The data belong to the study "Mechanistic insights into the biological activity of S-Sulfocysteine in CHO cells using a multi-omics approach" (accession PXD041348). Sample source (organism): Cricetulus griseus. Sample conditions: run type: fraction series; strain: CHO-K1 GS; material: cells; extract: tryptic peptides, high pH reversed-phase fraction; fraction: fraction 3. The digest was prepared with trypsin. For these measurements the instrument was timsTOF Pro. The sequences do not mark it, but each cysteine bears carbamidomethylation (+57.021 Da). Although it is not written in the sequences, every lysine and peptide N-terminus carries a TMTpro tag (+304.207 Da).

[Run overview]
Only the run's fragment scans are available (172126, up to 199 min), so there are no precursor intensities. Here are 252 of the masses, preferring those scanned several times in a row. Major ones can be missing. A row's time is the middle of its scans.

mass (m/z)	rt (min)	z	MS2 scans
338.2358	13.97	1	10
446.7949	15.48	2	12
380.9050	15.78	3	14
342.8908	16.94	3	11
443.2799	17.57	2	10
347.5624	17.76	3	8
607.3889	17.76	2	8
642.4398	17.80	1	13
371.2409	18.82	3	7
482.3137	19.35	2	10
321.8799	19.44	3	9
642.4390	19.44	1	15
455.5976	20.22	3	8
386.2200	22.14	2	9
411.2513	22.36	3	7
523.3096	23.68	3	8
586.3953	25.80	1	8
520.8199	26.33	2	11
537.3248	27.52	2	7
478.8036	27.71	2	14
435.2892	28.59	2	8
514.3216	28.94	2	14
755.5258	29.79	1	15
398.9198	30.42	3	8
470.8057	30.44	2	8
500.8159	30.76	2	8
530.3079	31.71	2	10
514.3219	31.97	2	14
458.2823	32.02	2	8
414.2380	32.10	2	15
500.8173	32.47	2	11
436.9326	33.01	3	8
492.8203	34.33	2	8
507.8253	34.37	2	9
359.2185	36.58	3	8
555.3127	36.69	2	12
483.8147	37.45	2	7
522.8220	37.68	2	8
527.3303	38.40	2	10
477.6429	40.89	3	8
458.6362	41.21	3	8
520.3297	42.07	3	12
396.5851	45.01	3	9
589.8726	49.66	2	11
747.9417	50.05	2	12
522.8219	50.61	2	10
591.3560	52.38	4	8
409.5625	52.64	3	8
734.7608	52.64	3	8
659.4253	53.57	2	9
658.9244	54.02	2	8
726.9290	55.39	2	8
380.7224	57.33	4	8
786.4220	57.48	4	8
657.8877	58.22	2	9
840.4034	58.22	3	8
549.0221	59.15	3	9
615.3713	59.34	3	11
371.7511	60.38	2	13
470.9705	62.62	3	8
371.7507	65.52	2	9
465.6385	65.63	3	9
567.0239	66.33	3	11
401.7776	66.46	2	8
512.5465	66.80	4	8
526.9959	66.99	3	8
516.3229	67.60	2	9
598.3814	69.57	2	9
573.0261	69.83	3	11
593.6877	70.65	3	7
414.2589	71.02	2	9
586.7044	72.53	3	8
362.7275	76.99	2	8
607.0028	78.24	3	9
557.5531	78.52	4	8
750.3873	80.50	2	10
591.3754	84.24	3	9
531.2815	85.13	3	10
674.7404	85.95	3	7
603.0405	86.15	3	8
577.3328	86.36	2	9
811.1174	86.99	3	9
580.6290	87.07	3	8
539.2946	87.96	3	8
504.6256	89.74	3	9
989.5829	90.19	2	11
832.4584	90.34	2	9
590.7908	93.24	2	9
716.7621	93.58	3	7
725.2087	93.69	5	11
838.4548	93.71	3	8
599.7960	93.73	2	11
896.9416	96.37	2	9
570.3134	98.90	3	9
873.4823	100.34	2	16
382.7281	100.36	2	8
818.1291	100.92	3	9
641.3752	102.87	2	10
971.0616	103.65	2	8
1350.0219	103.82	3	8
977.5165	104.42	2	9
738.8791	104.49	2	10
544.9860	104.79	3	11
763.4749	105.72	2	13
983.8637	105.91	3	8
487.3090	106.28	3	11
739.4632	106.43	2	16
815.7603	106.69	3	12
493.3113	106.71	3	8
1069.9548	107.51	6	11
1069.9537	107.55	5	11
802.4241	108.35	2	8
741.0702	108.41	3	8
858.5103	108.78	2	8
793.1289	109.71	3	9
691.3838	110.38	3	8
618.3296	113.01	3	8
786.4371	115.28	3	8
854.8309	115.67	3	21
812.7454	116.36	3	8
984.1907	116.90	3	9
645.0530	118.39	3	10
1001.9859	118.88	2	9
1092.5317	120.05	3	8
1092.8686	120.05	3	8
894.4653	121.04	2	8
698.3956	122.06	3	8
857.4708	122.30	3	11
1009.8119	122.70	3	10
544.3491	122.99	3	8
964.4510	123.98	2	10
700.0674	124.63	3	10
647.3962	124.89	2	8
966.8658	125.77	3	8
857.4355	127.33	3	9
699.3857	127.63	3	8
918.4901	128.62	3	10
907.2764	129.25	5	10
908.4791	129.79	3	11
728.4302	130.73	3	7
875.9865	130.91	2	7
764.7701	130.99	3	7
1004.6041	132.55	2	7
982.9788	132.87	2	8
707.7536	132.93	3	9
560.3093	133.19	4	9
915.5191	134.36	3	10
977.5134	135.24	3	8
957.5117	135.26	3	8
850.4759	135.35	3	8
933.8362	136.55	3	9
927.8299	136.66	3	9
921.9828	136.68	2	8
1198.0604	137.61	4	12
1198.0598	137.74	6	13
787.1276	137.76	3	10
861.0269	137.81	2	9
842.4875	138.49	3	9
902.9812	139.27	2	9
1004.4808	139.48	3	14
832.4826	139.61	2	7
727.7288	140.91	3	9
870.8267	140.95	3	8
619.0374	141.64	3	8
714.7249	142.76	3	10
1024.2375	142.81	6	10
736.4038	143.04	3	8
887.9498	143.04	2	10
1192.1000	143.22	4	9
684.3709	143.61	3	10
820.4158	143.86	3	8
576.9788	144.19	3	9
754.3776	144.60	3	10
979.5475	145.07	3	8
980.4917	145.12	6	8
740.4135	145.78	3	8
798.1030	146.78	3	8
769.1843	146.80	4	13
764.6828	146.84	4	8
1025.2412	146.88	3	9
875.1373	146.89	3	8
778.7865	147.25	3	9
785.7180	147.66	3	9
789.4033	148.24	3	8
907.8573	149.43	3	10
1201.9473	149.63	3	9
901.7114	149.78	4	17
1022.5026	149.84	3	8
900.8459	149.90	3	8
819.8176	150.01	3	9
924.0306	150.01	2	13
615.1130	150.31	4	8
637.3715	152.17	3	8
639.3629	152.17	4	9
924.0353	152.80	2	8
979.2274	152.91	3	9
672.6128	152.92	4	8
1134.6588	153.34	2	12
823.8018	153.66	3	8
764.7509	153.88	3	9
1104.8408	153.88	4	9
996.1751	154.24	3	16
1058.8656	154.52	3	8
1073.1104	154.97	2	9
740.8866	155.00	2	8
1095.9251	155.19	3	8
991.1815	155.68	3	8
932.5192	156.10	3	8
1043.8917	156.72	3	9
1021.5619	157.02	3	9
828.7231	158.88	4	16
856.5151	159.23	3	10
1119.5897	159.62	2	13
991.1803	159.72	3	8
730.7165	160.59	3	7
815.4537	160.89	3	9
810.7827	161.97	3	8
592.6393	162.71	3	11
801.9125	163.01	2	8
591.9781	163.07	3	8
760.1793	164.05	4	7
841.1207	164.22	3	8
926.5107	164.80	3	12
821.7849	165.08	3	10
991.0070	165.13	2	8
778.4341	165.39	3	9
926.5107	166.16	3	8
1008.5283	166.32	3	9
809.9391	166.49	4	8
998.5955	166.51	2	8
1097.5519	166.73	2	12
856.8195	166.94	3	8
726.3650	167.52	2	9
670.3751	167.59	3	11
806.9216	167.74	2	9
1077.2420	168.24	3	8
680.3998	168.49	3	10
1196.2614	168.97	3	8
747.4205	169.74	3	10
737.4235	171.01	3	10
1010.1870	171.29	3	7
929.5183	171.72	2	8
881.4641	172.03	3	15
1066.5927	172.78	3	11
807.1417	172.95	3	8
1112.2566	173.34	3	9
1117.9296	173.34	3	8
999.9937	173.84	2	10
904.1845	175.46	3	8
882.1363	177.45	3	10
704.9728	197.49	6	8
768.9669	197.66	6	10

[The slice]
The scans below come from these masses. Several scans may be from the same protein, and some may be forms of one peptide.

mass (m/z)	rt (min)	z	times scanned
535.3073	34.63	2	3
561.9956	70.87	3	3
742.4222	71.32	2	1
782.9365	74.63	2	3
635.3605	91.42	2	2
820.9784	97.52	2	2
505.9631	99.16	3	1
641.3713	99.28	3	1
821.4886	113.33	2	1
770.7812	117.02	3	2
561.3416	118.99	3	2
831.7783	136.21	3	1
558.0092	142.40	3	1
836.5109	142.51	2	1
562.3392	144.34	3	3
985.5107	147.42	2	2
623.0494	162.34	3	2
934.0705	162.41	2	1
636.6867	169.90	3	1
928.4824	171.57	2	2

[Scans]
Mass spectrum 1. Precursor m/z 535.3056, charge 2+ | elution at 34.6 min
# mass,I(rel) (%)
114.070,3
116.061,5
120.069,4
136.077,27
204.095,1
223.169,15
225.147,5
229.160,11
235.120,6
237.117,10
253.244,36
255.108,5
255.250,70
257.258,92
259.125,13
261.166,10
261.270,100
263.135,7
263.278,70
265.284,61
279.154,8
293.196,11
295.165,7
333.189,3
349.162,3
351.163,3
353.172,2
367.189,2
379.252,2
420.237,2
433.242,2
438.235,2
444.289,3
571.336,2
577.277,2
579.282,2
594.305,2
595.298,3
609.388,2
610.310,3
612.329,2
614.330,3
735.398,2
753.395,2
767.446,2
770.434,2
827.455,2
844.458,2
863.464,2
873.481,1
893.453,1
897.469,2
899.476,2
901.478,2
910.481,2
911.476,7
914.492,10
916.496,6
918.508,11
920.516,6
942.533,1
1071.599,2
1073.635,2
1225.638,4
Annotated peaks: no ion series assigned
Candidates: no peptide assigned

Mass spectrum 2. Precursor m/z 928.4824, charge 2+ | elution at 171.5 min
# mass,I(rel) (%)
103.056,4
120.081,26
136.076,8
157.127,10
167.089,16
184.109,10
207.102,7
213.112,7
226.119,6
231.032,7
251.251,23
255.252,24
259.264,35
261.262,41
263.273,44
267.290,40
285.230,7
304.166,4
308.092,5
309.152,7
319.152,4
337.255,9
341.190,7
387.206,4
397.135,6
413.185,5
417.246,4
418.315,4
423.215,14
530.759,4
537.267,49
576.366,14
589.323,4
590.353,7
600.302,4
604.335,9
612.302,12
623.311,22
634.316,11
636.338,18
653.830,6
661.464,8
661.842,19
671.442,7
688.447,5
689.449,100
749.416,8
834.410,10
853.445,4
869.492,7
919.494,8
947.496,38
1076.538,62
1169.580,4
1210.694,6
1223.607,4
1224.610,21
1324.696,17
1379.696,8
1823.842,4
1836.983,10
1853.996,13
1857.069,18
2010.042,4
Annotated peaks: 623.311 is b3, 834.410 is b5, 947.496 is b6, 1076.538 is b7, 1223.607 is b8, 1379.696 is b10, 919.494 is a6, 120.081 is imm. F
Candidates: {"ASCPNLEFVGLMTI": "likely, 70%", "none of these": "long shot, 30%"}
Source protein: Pyridoxal phosphate homeostasis protein (PROSC, A0A8C2MKE9), if the peptide is right

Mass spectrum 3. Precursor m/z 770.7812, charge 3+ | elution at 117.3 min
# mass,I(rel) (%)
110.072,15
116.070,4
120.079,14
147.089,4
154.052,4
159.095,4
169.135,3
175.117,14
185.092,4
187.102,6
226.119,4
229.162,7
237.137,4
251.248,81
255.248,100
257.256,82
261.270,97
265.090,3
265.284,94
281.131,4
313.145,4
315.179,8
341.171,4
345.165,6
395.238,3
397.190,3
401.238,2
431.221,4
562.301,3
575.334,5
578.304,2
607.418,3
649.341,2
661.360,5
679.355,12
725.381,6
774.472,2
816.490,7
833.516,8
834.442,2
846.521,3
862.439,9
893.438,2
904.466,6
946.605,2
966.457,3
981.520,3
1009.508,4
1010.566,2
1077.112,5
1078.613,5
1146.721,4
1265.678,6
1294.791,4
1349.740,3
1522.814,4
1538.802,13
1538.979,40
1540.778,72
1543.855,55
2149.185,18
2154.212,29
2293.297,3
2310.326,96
Annotated peaks: 175.117 is y1, 607.418 is y2, 833.516 is y4, 946.605 is y5, 1146.721 is y7, 816.490 is y11^2+, 578.304 is b3, 679.355 is b4, 904.466 is b6, 1265.678 is b9, 661.360 is b4-18, 2310.326 is precursor, 120.079 is imm. F
Candidates: {"GSETPQLFTVLPEKR": "very likely, 90%"}
Source protein: Splicing factor 3B subunit 2 isoform X1 (Sf3b2, A0A8C2MC79)

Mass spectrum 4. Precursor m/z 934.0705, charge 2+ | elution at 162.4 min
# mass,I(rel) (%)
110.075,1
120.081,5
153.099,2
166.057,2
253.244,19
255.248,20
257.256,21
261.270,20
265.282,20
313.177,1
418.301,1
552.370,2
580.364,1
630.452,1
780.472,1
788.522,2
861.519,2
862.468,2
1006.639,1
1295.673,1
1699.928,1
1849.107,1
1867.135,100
Annotated peaks: 552.370 is y2, 780.472 is y4, 1006.639 is y6, 418.301 is b1, 1867.135 is precursor
Candidates: {"LQSLDLLLDTK": "very likely, 90%"}
Source protein: Formin-like 3 (Fmnl3, A0A8C2LUW2)

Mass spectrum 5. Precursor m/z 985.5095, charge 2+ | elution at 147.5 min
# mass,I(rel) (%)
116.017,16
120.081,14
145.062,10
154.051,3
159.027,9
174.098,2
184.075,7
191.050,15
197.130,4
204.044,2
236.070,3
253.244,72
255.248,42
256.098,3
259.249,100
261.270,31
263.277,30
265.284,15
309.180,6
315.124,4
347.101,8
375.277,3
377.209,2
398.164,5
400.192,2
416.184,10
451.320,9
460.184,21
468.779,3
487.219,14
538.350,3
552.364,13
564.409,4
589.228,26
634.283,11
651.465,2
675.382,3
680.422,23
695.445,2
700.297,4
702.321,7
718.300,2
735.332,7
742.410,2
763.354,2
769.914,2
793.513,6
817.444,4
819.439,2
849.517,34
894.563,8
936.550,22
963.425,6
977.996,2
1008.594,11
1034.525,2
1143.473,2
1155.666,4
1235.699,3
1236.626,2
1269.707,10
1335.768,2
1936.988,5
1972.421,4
Annotated peaks: no ion series assigned
Candidates: no confident match

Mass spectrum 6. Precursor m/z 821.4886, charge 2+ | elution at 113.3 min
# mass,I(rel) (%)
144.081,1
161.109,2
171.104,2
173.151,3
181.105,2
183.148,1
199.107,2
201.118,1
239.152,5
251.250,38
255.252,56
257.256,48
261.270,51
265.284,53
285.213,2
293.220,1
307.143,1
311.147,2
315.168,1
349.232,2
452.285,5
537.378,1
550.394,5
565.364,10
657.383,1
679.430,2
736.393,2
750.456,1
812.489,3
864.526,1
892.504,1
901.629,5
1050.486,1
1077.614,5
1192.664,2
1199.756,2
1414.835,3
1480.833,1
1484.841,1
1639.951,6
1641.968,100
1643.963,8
Annotated peaks: 550.394 is y2, 679.430 is y3, 750.456 is y4, 1077.614 is y7, 452.285 is b1, 565.364 is b2, 892.504 is b5, 537.378 is a2, 812.489 is precursor-18^2+, 1641.968 is precursor
Candidates: {"FLPTEAEVK": "very likely, 90%"}
Source protein: Formin-like 3 (Fmnl3, A0A8C2LUW2)

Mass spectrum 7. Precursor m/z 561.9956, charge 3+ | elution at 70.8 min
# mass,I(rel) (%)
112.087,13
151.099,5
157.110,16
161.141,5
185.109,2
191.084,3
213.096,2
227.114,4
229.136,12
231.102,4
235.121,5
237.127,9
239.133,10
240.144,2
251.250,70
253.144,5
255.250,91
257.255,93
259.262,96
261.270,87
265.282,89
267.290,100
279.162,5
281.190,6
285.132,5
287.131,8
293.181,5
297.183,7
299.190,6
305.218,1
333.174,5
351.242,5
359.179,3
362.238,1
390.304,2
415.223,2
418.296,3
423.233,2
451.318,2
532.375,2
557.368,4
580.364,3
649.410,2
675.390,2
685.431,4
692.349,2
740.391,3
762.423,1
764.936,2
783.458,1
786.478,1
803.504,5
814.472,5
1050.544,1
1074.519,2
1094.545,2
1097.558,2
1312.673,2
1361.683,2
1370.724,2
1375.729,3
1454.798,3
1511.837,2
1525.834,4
Annotated peaks: 451.318 is y1, 580.364 is y2, 740.391 is y3, 418.296 is b1, 557.368 is b2-17, 685.431 is b3-17, 814.472 is b4-17, 390.304 is a1, 112.087 is imm. R-17
Candidates: {"LRQELCEK": "very likely, 90%"}
Source protein: Pyridoxal phosphate homeostasis protein (PROSC, A0A8C2MKE9)

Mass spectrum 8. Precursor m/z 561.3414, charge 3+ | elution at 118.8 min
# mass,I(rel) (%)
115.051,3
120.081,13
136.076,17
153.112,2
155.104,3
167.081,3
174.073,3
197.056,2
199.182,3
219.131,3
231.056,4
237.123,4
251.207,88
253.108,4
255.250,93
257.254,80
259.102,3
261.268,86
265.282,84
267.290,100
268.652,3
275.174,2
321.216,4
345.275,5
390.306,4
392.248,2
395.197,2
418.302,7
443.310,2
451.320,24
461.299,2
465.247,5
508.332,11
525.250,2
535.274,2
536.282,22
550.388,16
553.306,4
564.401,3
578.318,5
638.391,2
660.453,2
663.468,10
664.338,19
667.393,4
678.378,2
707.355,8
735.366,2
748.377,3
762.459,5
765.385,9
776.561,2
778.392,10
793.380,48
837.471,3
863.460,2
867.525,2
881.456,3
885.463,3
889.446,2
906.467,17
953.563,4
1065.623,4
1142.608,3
Annotated peaks: 451.320 is y1, 550.388 is y2, 663.468 is y3, 776.561 is y4, 465.247 is b1, 536.282 is b2, 664.338 is b3, 793.380 is b4, 906.467 is b5, 889.446 is b5-17, 765.385 is a4
Candidates: {"CAQELLLVK": "near certain, 99%"}
Source protein: Gem-associated protein 5 (Gemin5, A0A9J7GHQ5)

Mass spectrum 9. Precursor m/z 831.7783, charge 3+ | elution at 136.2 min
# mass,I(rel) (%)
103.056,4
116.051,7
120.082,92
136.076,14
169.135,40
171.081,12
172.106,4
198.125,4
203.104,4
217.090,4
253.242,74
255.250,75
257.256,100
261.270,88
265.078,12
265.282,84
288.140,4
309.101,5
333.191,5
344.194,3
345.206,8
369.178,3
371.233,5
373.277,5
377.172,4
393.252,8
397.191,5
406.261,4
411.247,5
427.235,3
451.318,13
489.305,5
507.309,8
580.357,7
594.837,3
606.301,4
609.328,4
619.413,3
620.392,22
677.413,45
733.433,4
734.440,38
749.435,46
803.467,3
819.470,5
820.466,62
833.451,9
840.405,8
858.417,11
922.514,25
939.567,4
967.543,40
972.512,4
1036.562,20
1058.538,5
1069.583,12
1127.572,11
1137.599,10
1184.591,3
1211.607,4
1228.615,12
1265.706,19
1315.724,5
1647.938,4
Annotated peaks: 451.318 is y1, 580.357 is y2, 677.413 is y3, 734.440 is y4, 922.514 is y6, 1069.583 is y7, 1265.706 is y9, 406.261 is b1, 507.309 is b2, 620.392 is b3, 749.435 is b4, 820.466 is b5, 967.543 is b6, 1127.572 is b7, 1228.615 is b8, 344.194 is internal PVF, 120.082 is imm. F
Candidates: {"TTLEAFCTPVFTSGPEK": "near certain, 99%"}
Source protein: Palmitoyltransferase (Zdhhc15, A0A061HVX4)

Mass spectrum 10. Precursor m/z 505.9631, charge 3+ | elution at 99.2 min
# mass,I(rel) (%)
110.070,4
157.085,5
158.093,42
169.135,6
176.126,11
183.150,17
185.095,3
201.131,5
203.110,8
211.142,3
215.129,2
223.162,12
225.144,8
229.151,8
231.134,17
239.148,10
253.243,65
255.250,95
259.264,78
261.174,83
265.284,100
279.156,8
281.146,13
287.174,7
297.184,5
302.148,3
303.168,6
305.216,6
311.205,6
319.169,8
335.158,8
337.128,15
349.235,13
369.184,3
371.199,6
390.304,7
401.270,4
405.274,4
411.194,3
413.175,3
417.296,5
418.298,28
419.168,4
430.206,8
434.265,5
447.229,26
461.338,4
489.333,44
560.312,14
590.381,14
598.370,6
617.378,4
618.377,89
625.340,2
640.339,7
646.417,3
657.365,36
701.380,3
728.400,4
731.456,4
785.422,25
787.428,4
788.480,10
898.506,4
Annotated peaks: 319.169 is y3, 447.229 is y4, 560.312 is y5, 657.365 is y6, 728.400 is y7, 785.422 is y8, 898.506 is y9, 418.298 is b1, 489.333 is b2, 618.377 is b3, 731.456 is b4, 788.480 is b5, 158.093 is y1-17, 302.148 is y3-17, 430.206 is y4-17, 640.339 is y6-17, 390.304 is a1, 461.338 is a2, 590.381 is a3
Candidates: {"LAEIGAPIQGSR": "near certain, 99%"}
Source protein: Splicing factor 3B subunit 2 isoform X1 (Sf3b2, A0A8C2MC79)

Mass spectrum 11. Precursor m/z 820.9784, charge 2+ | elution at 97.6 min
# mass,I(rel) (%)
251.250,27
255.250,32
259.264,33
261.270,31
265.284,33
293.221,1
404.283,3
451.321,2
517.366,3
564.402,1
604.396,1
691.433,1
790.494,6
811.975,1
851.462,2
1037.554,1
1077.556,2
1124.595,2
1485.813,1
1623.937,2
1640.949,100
Annotated peaks: 451.321 is y1, 564.402 is y2, 790.494 is y4, 1037.554 is y6, 1124.595 is y7, 404.283 is b1, 517.366 is b2, 604.396 is b3, 691.433 is b4, 851.462 is b5, 1077.556 is b7, 811.975 is precursor-18^2+, 1640.949 is precursor
Candidates: {"VLSSCPEIK": "very likely, 90%"}
Source protein: Pyridoxal phosphate homeostasis protein (PROSC, A0A8C2MKE9)

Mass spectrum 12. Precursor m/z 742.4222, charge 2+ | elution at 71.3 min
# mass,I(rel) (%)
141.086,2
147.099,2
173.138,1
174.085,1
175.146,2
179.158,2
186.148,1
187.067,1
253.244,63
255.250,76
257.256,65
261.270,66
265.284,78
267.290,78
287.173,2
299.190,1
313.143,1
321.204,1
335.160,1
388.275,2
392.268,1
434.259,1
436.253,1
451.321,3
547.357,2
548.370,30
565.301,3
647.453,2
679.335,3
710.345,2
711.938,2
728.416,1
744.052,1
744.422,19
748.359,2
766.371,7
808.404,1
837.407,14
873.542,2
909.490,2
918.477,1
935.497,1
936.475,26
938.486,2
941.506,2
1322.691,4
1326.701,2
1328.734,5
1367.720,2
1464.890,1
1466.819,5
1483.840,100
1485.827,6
Annotated peaks: 451.321 is y1, 548.370 is y2, 436.253 is b1, 565.301 is b2, 679.335 is b3, 766.371 is b4, 837.407 is b5, 936.475 is b6, 748.359 is b4-18, 1483.840 is precursor
Candidates: {"MENSAVPK": "very likely, 90%"}
Source protein: Splicing factor 3B subunit 2 isoform X1 (Sf3b2, A0A8C2MC79)

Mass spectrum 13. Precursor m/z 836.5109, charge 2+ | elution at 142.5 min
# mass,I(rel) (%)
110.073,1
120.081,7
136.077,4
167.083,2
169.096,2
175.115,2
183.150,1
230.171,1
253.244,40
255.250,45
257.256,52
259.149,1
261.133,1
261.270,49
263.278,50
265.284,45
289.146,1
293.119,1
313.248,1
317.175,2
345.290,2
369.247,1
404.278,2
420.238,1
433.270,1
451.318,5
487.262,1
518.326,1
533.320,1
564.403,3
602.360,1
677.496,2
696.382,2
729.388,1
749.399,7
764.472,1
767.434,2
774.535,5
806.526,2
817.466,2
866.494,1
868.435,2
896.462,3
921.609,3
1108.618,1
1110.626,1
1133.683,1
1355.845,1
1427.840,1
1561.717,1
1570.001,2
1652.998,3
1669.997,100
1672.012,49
Annotated peaks: 451.318 is y1, 564.403 is y2, 677.496 is y3, 806.526 is y4, 404.278 is b1, 696.382 is b3, 767.434 is b4, 866.494 is b5, 1108.618 is b7, 1672.012 is precursor, 136.077 is imm. Y
Candidates: {"VYEAVELLK": "very likely, 90%"}
Source protein: Gem-associated protein 5 (Gemin5, A0A9J7GHQ5)
Likely interfering peptide: DLTDFPLIK, charge 2, m/z 835.50; its peaks: 533.320 is b2, 749.399 is b4, 774.535 is y4, 896.462 is b5, 921.609 is y5

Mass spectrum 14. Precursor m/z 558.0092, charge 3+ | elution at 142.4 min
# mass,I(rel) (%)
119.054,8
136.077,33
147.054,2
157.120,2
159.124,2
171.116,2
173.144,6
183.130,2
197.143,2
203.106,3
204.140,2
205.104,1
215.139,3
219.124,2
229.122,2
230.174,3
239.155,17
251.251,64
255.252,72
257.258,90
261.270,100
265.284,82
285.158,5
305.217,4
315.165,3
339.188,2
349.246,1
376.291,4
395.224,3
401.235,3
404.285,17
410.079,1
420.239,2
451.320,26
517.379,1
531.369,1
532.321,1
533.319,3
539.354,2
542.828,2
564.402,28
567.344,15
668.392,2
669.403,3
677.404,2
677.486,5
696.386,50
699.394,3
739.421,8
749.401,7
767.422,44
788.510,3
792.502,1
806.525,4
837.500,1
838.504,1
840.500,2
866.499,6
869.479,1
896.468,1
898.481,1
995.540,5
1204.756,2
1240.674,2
Same neutral mass as scan 13, at another charge and at about the same time. Recurring here: that scan's b1, b3, b4, b5, y1, y2, y3 and y4.
Annotated peaks: 451.320 is y1, 564.402 is y2, 677.486 is y3, 806.525 is y4, 404.285 is b1, 567.344 is b2, 696.386 is b3, 767.422 is b4, 866.499 is b5, 995.540 is b6, 788.510 is y4-18, 749.401 is b4-18, 376.291 is a1, 539.354 is a2, 668.392 is a3, 136.077 is imm. Y
Candidates: {"VYEAVELLK": "near certain, 99%"}
Source protein: Gem-associated protein 5 (Gemin5, A0A9J7GHQ5)

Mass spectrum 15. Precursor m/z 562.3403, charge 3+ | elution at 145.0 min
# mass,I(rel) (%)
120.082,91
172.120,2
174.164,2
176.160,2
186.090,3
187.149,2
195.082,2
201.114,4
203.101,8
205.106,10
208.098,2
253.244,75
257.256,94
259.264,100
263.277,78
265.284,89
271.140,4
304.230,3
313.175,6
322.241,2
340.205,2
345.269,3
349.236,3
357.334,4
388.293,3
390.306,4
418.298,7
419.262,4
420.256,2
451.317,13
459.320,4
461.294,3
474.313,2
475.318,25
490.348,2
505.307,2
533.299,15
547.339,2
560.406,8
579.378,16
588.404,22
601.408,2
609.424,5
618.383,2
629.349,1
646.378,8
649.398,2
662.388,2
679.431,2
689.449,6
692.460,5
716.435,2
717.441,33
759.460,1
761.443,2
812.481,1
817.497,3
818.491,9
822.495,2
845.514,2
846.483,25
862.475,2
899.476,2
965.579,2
Annotated peaks: 451.317 is y1, 579.378 is y2, 692.460 is y3, 418.298 is b1, 475.318 is b2, 588.404 is b3, 717.441 is b4, 846.483 is b5, 822.495 is y4-17, 390.306 is a1, 560.406 is a3, 689.449 is a4, 818.491 is a5, 120.082 is imm. F
Candidates: {"LGLEEFLQK": "near certain, 99%"}
Source protein: Formin-like 3 (Fmnl3, A0A8C2LUW2)

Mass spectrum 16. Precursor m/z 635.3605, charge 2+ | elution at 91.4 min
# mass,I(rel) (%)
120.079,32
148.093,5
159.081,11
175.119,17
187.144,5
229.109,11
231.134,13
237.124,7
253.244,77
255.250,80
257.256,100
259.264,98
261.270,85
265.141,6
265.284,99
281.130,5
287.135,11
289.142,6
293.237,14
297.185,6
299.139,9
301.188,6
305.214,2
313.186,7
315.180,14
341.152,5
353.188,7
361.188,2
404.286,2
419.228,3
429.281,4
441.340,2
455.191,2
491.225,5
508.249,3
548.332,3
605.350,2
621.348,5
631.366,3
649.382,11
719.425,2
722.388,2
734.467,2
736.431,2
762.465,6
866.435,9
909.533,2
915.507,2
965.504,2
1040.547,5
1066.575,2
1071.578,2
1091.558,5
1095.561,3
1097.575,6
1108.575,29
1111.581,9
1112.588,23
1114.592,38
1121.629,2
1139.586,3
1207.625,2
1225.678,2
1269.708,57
Annotated peaks: 175.119 is y1, 361.188 is y3, 508.249 is y4, 722.388 is y6, 866.435 is y8, 404.286 is b1, 548.332 is b3, 649.382 is b4, 762.465 is b5, 909.533 is b6, 287.135 is y2-17, 491.225 is y4-17, 631.366 is b4-18, 734.467 is a5, 1269.708 is precursor, 120.079 is imm. F, 305.214 is intact tag
Candidates: {"VGSTIFGER": "very likely, 90%"}
Source protein: Pyridoxal phosphate homeostasis protein (PROSC, A0A8C2MKE9)

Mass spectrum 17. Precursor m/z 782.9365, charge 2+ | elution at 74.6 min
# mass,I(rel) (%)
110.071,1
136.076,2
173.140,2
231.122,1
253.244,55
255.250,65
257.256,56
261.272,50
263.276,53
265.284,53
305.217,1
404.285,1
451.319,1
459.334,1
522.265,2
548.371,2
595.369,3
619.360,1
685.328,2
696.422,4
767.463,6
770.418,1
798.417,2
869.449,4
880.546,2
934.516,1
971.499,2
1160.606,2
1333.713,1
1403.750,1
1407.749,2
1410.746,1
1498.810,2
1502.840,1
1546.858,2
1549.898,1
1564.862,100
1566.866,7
Annotated peaks: 451.319 is y1, 595.369 is y3, 696.422 is y4, 767.463 is y5, 880.546 is y6, 522.265 is b2, 685.328 is b3, 798.417 is b4, 869.449 is b5, 770.418 is a4, 1564.862 is precursor, 136.076 is imm. Y
Candidates: {"GCYLATGSK": "very likely, 90%"}
Source protein: Gem-associated protein 5 (Gemin5, A0A9J7GHQ5)

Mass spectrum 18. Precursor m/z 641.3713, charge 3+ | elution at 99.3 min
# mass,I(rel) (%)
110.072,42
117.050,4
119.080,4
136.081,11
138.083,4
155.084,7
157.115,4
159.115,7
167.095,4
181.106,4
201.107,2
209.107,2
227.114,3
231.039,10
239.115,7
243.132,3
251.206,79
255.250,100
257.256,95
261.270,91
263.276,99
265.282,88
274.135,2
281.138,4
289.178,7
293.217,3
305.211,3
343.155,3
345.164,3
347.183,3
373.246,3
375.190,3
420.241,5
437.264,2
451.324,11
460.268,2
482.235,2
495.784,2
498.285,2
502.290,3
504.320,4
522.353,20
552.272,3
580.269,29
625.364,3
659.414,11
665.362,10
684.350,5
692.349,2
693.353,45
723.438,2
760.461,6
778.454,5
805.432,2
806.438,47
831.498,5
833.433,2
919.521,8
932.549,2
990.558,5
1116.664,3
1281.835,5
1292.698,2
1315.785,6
Annotated peaks: 522.353 is y2, 659.414 is y3, 760.461 is y4, 831.498 is y5, 932.549 is y6, 502.290 is y7^2+, 1116.664 is y8, 420.241 is b1, 580.269 is b2, 693.353 is b3, 806.438 is b4, 919.521 is b5, 990.558 is b6, 552.272 is a2, 665.362 is a3, 110.072 is imm. H, 305.211 is intact tag
Candidates: {"DCLILATATHAK": "near certain, 99%"}
Source protein: Gem-associated protein 5 (Gemin5, A0A9J7GHQ5)

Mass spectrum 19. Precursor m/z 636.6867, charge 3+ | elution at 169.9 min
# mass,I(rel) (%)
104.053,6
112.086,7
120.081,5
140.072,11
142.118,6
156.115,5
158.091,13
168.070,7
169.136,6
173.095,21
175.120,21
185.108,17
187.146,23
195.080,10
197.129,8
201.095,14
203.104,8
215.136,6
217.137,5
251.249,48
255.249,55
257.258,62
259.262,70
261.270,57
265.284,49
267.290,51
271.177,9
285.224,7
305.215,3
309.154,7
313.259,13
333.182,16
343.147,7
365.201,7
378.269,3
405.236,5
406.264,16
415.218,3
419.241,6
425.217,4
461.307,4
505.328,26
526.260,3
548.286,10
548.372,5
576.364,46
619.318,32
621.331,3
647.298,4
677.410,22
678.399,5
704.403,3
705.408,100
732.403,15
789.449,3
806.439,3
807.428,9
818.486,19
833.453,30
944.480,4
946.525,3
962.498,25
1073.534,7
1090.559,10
Annotated peaks: 175.120 is y1, 419.241 is y3, 548.286 is y4, 619.318 is y5, 732.403 is y6, 833.453 is y7, 962.498 is y8, 1090.559 is y9, 406.264 is b1, 505.328 is b2, 576.364 is b3, 705.408 is b4, 818.486 is b5, 158.091 is y1-17, 271.177 is y2-17, 944.480 is y8-18, 1073.534 is y9-17, 378.269 is a1, 548.372 is a3, 677.410 is a4, 415.218 is internal ETLA, 104.053 is imm. M, 112.086 is imm. R-17, 305.215 is intact tag
Candidates: {"TVAEIQETLAEMIR": "near certain, 99%"}
Source protein: Gem-associated protein 5 (Gemin5, A0A9J7GHQ5)

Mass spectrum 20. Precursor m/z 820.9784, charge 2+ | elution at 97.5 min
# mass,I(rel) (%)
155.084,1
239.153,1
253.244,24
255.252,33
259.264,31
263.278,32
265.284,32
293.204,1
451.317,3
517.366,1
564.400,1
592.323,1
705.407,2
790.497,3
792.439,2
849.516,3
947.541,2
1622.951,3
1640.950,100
Same precursor as scan 11 and at about the same time. Shared peaks include that scan's b2, y1, y2 and y4.
Annotated peaks: 451.317 is y1, 564.400 is y2, 790.497 is y4, 517.366 is b2, 1640.950 is precursor
Candidates: {"VLSSCPEIK": "very likely, 90%"}
Source protein: Pyridoxal phosphate homeostasis protein (PROSC, A0A8C2MKE9)

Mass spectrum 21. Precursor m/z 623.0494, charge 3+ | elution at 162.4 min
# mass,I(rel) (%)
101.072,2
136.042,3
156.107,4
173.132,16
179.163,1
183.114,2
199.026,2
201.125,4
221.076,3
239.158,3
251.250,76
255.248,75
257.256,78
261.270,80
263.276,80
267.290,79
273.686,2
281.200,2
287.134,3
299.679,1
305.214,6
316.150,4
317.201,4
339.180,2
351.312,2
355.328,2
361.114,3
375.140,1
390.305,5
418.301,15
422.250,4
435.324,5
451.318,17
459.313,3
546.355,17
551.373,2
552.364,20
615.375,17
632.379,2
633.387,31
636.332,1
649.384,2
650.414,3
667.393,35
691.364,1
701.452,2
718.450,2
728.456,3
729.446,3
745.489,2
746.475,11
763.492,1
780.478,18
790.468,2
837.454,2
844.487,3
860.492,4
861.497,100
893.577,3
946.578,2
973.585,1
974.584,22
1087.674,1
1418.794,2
The same neutral mass as scan 4, at another charge and at about the same time. The peaks in common include scan 4's b1, y2 and y4.
Annotated peaks: 451.318 is y1, 552.364 is y2, 667.393 is y3, 780.478 is y4, 418.301 is b1, 546.355 is b2, 633.387 is b3, 746.475 is b4, 861.497 is b5, 974.584 is b6, 1087.674 is b7, 649.384 is y3-18, 615.375 is b3-18, 728.456 is b4-18, 729.446 is b4-17, 390.305 is a1, 316.150 is internal SLD, 101.072 is imm. Q, 305.214 is intact tag
Candidates: {"LQSLDLLLDTK": "near certain, 99%"}
Source protein: Formin-like 3 (Fmnl3, A0A8C2LUW2)

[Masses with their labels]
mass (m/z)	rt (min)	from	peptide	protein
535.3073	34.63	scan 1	unknown	-
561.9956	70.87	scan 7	LRQELCEK	PROSC
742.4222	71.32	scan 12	MENSAVPK	Sf3b2
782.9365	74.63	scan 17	GCYLATGSK	Gemin5
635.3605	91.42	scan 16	VGSTIFGER	PROSC
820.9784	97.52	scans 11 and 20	VLSSCPEIK	PROSC
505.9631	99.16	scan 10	LAEIGAPIQGSR	Sf3b2
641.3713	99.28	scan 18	DCLILATATHAK	Gemin5
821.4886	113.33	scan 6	FLPTEAEVK	Fmnl3
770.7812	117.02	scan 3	GSETPQLFTVLPEKR	Sf3b2
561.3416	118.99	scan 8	CAQELLLVK	Gemin5
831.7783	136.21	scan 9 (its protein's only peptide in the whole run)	TTLEAFCTPVFTSGPEK	Zdhhc15 (rests on one peptide)
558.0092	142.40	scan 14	VYEAVELLK	Gemin5
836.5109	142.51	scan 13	VYEAVELLK	Gemin5
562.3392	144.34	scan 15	LGLEEFLQK	Fmnl3
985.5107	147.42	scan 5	unknown	-
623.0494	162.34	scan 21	LQSLDLLLDTK	Fmnl3
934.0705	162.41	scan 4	LQSLDLLLDTK	Fmnl3
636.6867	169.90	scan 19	TVAEIQETLAEMIR	Gemin5
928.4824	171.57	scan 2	ASCPNLEFVGLMTI (uncertain)	PROSC, if the peptide is right

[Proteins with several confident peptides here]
- Scans 3, 10 and 12: 3 peptides of Splicing factor 3B subunit 2 isoform X1 (Sf3b2, A0A8C2MC79). These scans cover residues 36-47, 396-403 and 760-774 of its 878 residues.
- Scans 4, 6, 15 and 21: 3 peptides of Formin-like 3 (Fmnl3, A0A8C2LUW2). These scans cover residues 350-358, 685-693 and 791-801 of its 1029 residues.
- Scans 7, 11, 16 and 20: 3 peptides of Pyridoxal phosphate homeostasis protein (PROSC, A0A8C2MKE9). These scans cover residues 113-121, 235-242 and 273-281 of its 306 residues. Scan 2 may belong here too.
- Scans 8, 13, 14, 17, 18 and 19: 5 peptides of Gem-associated protein 5 (Gemin5, A0A9J7GHQ5). These scans cover residues 239-247, 864-875, 990-998, 1090-1098 and 1370-1383 of its 1505 residues.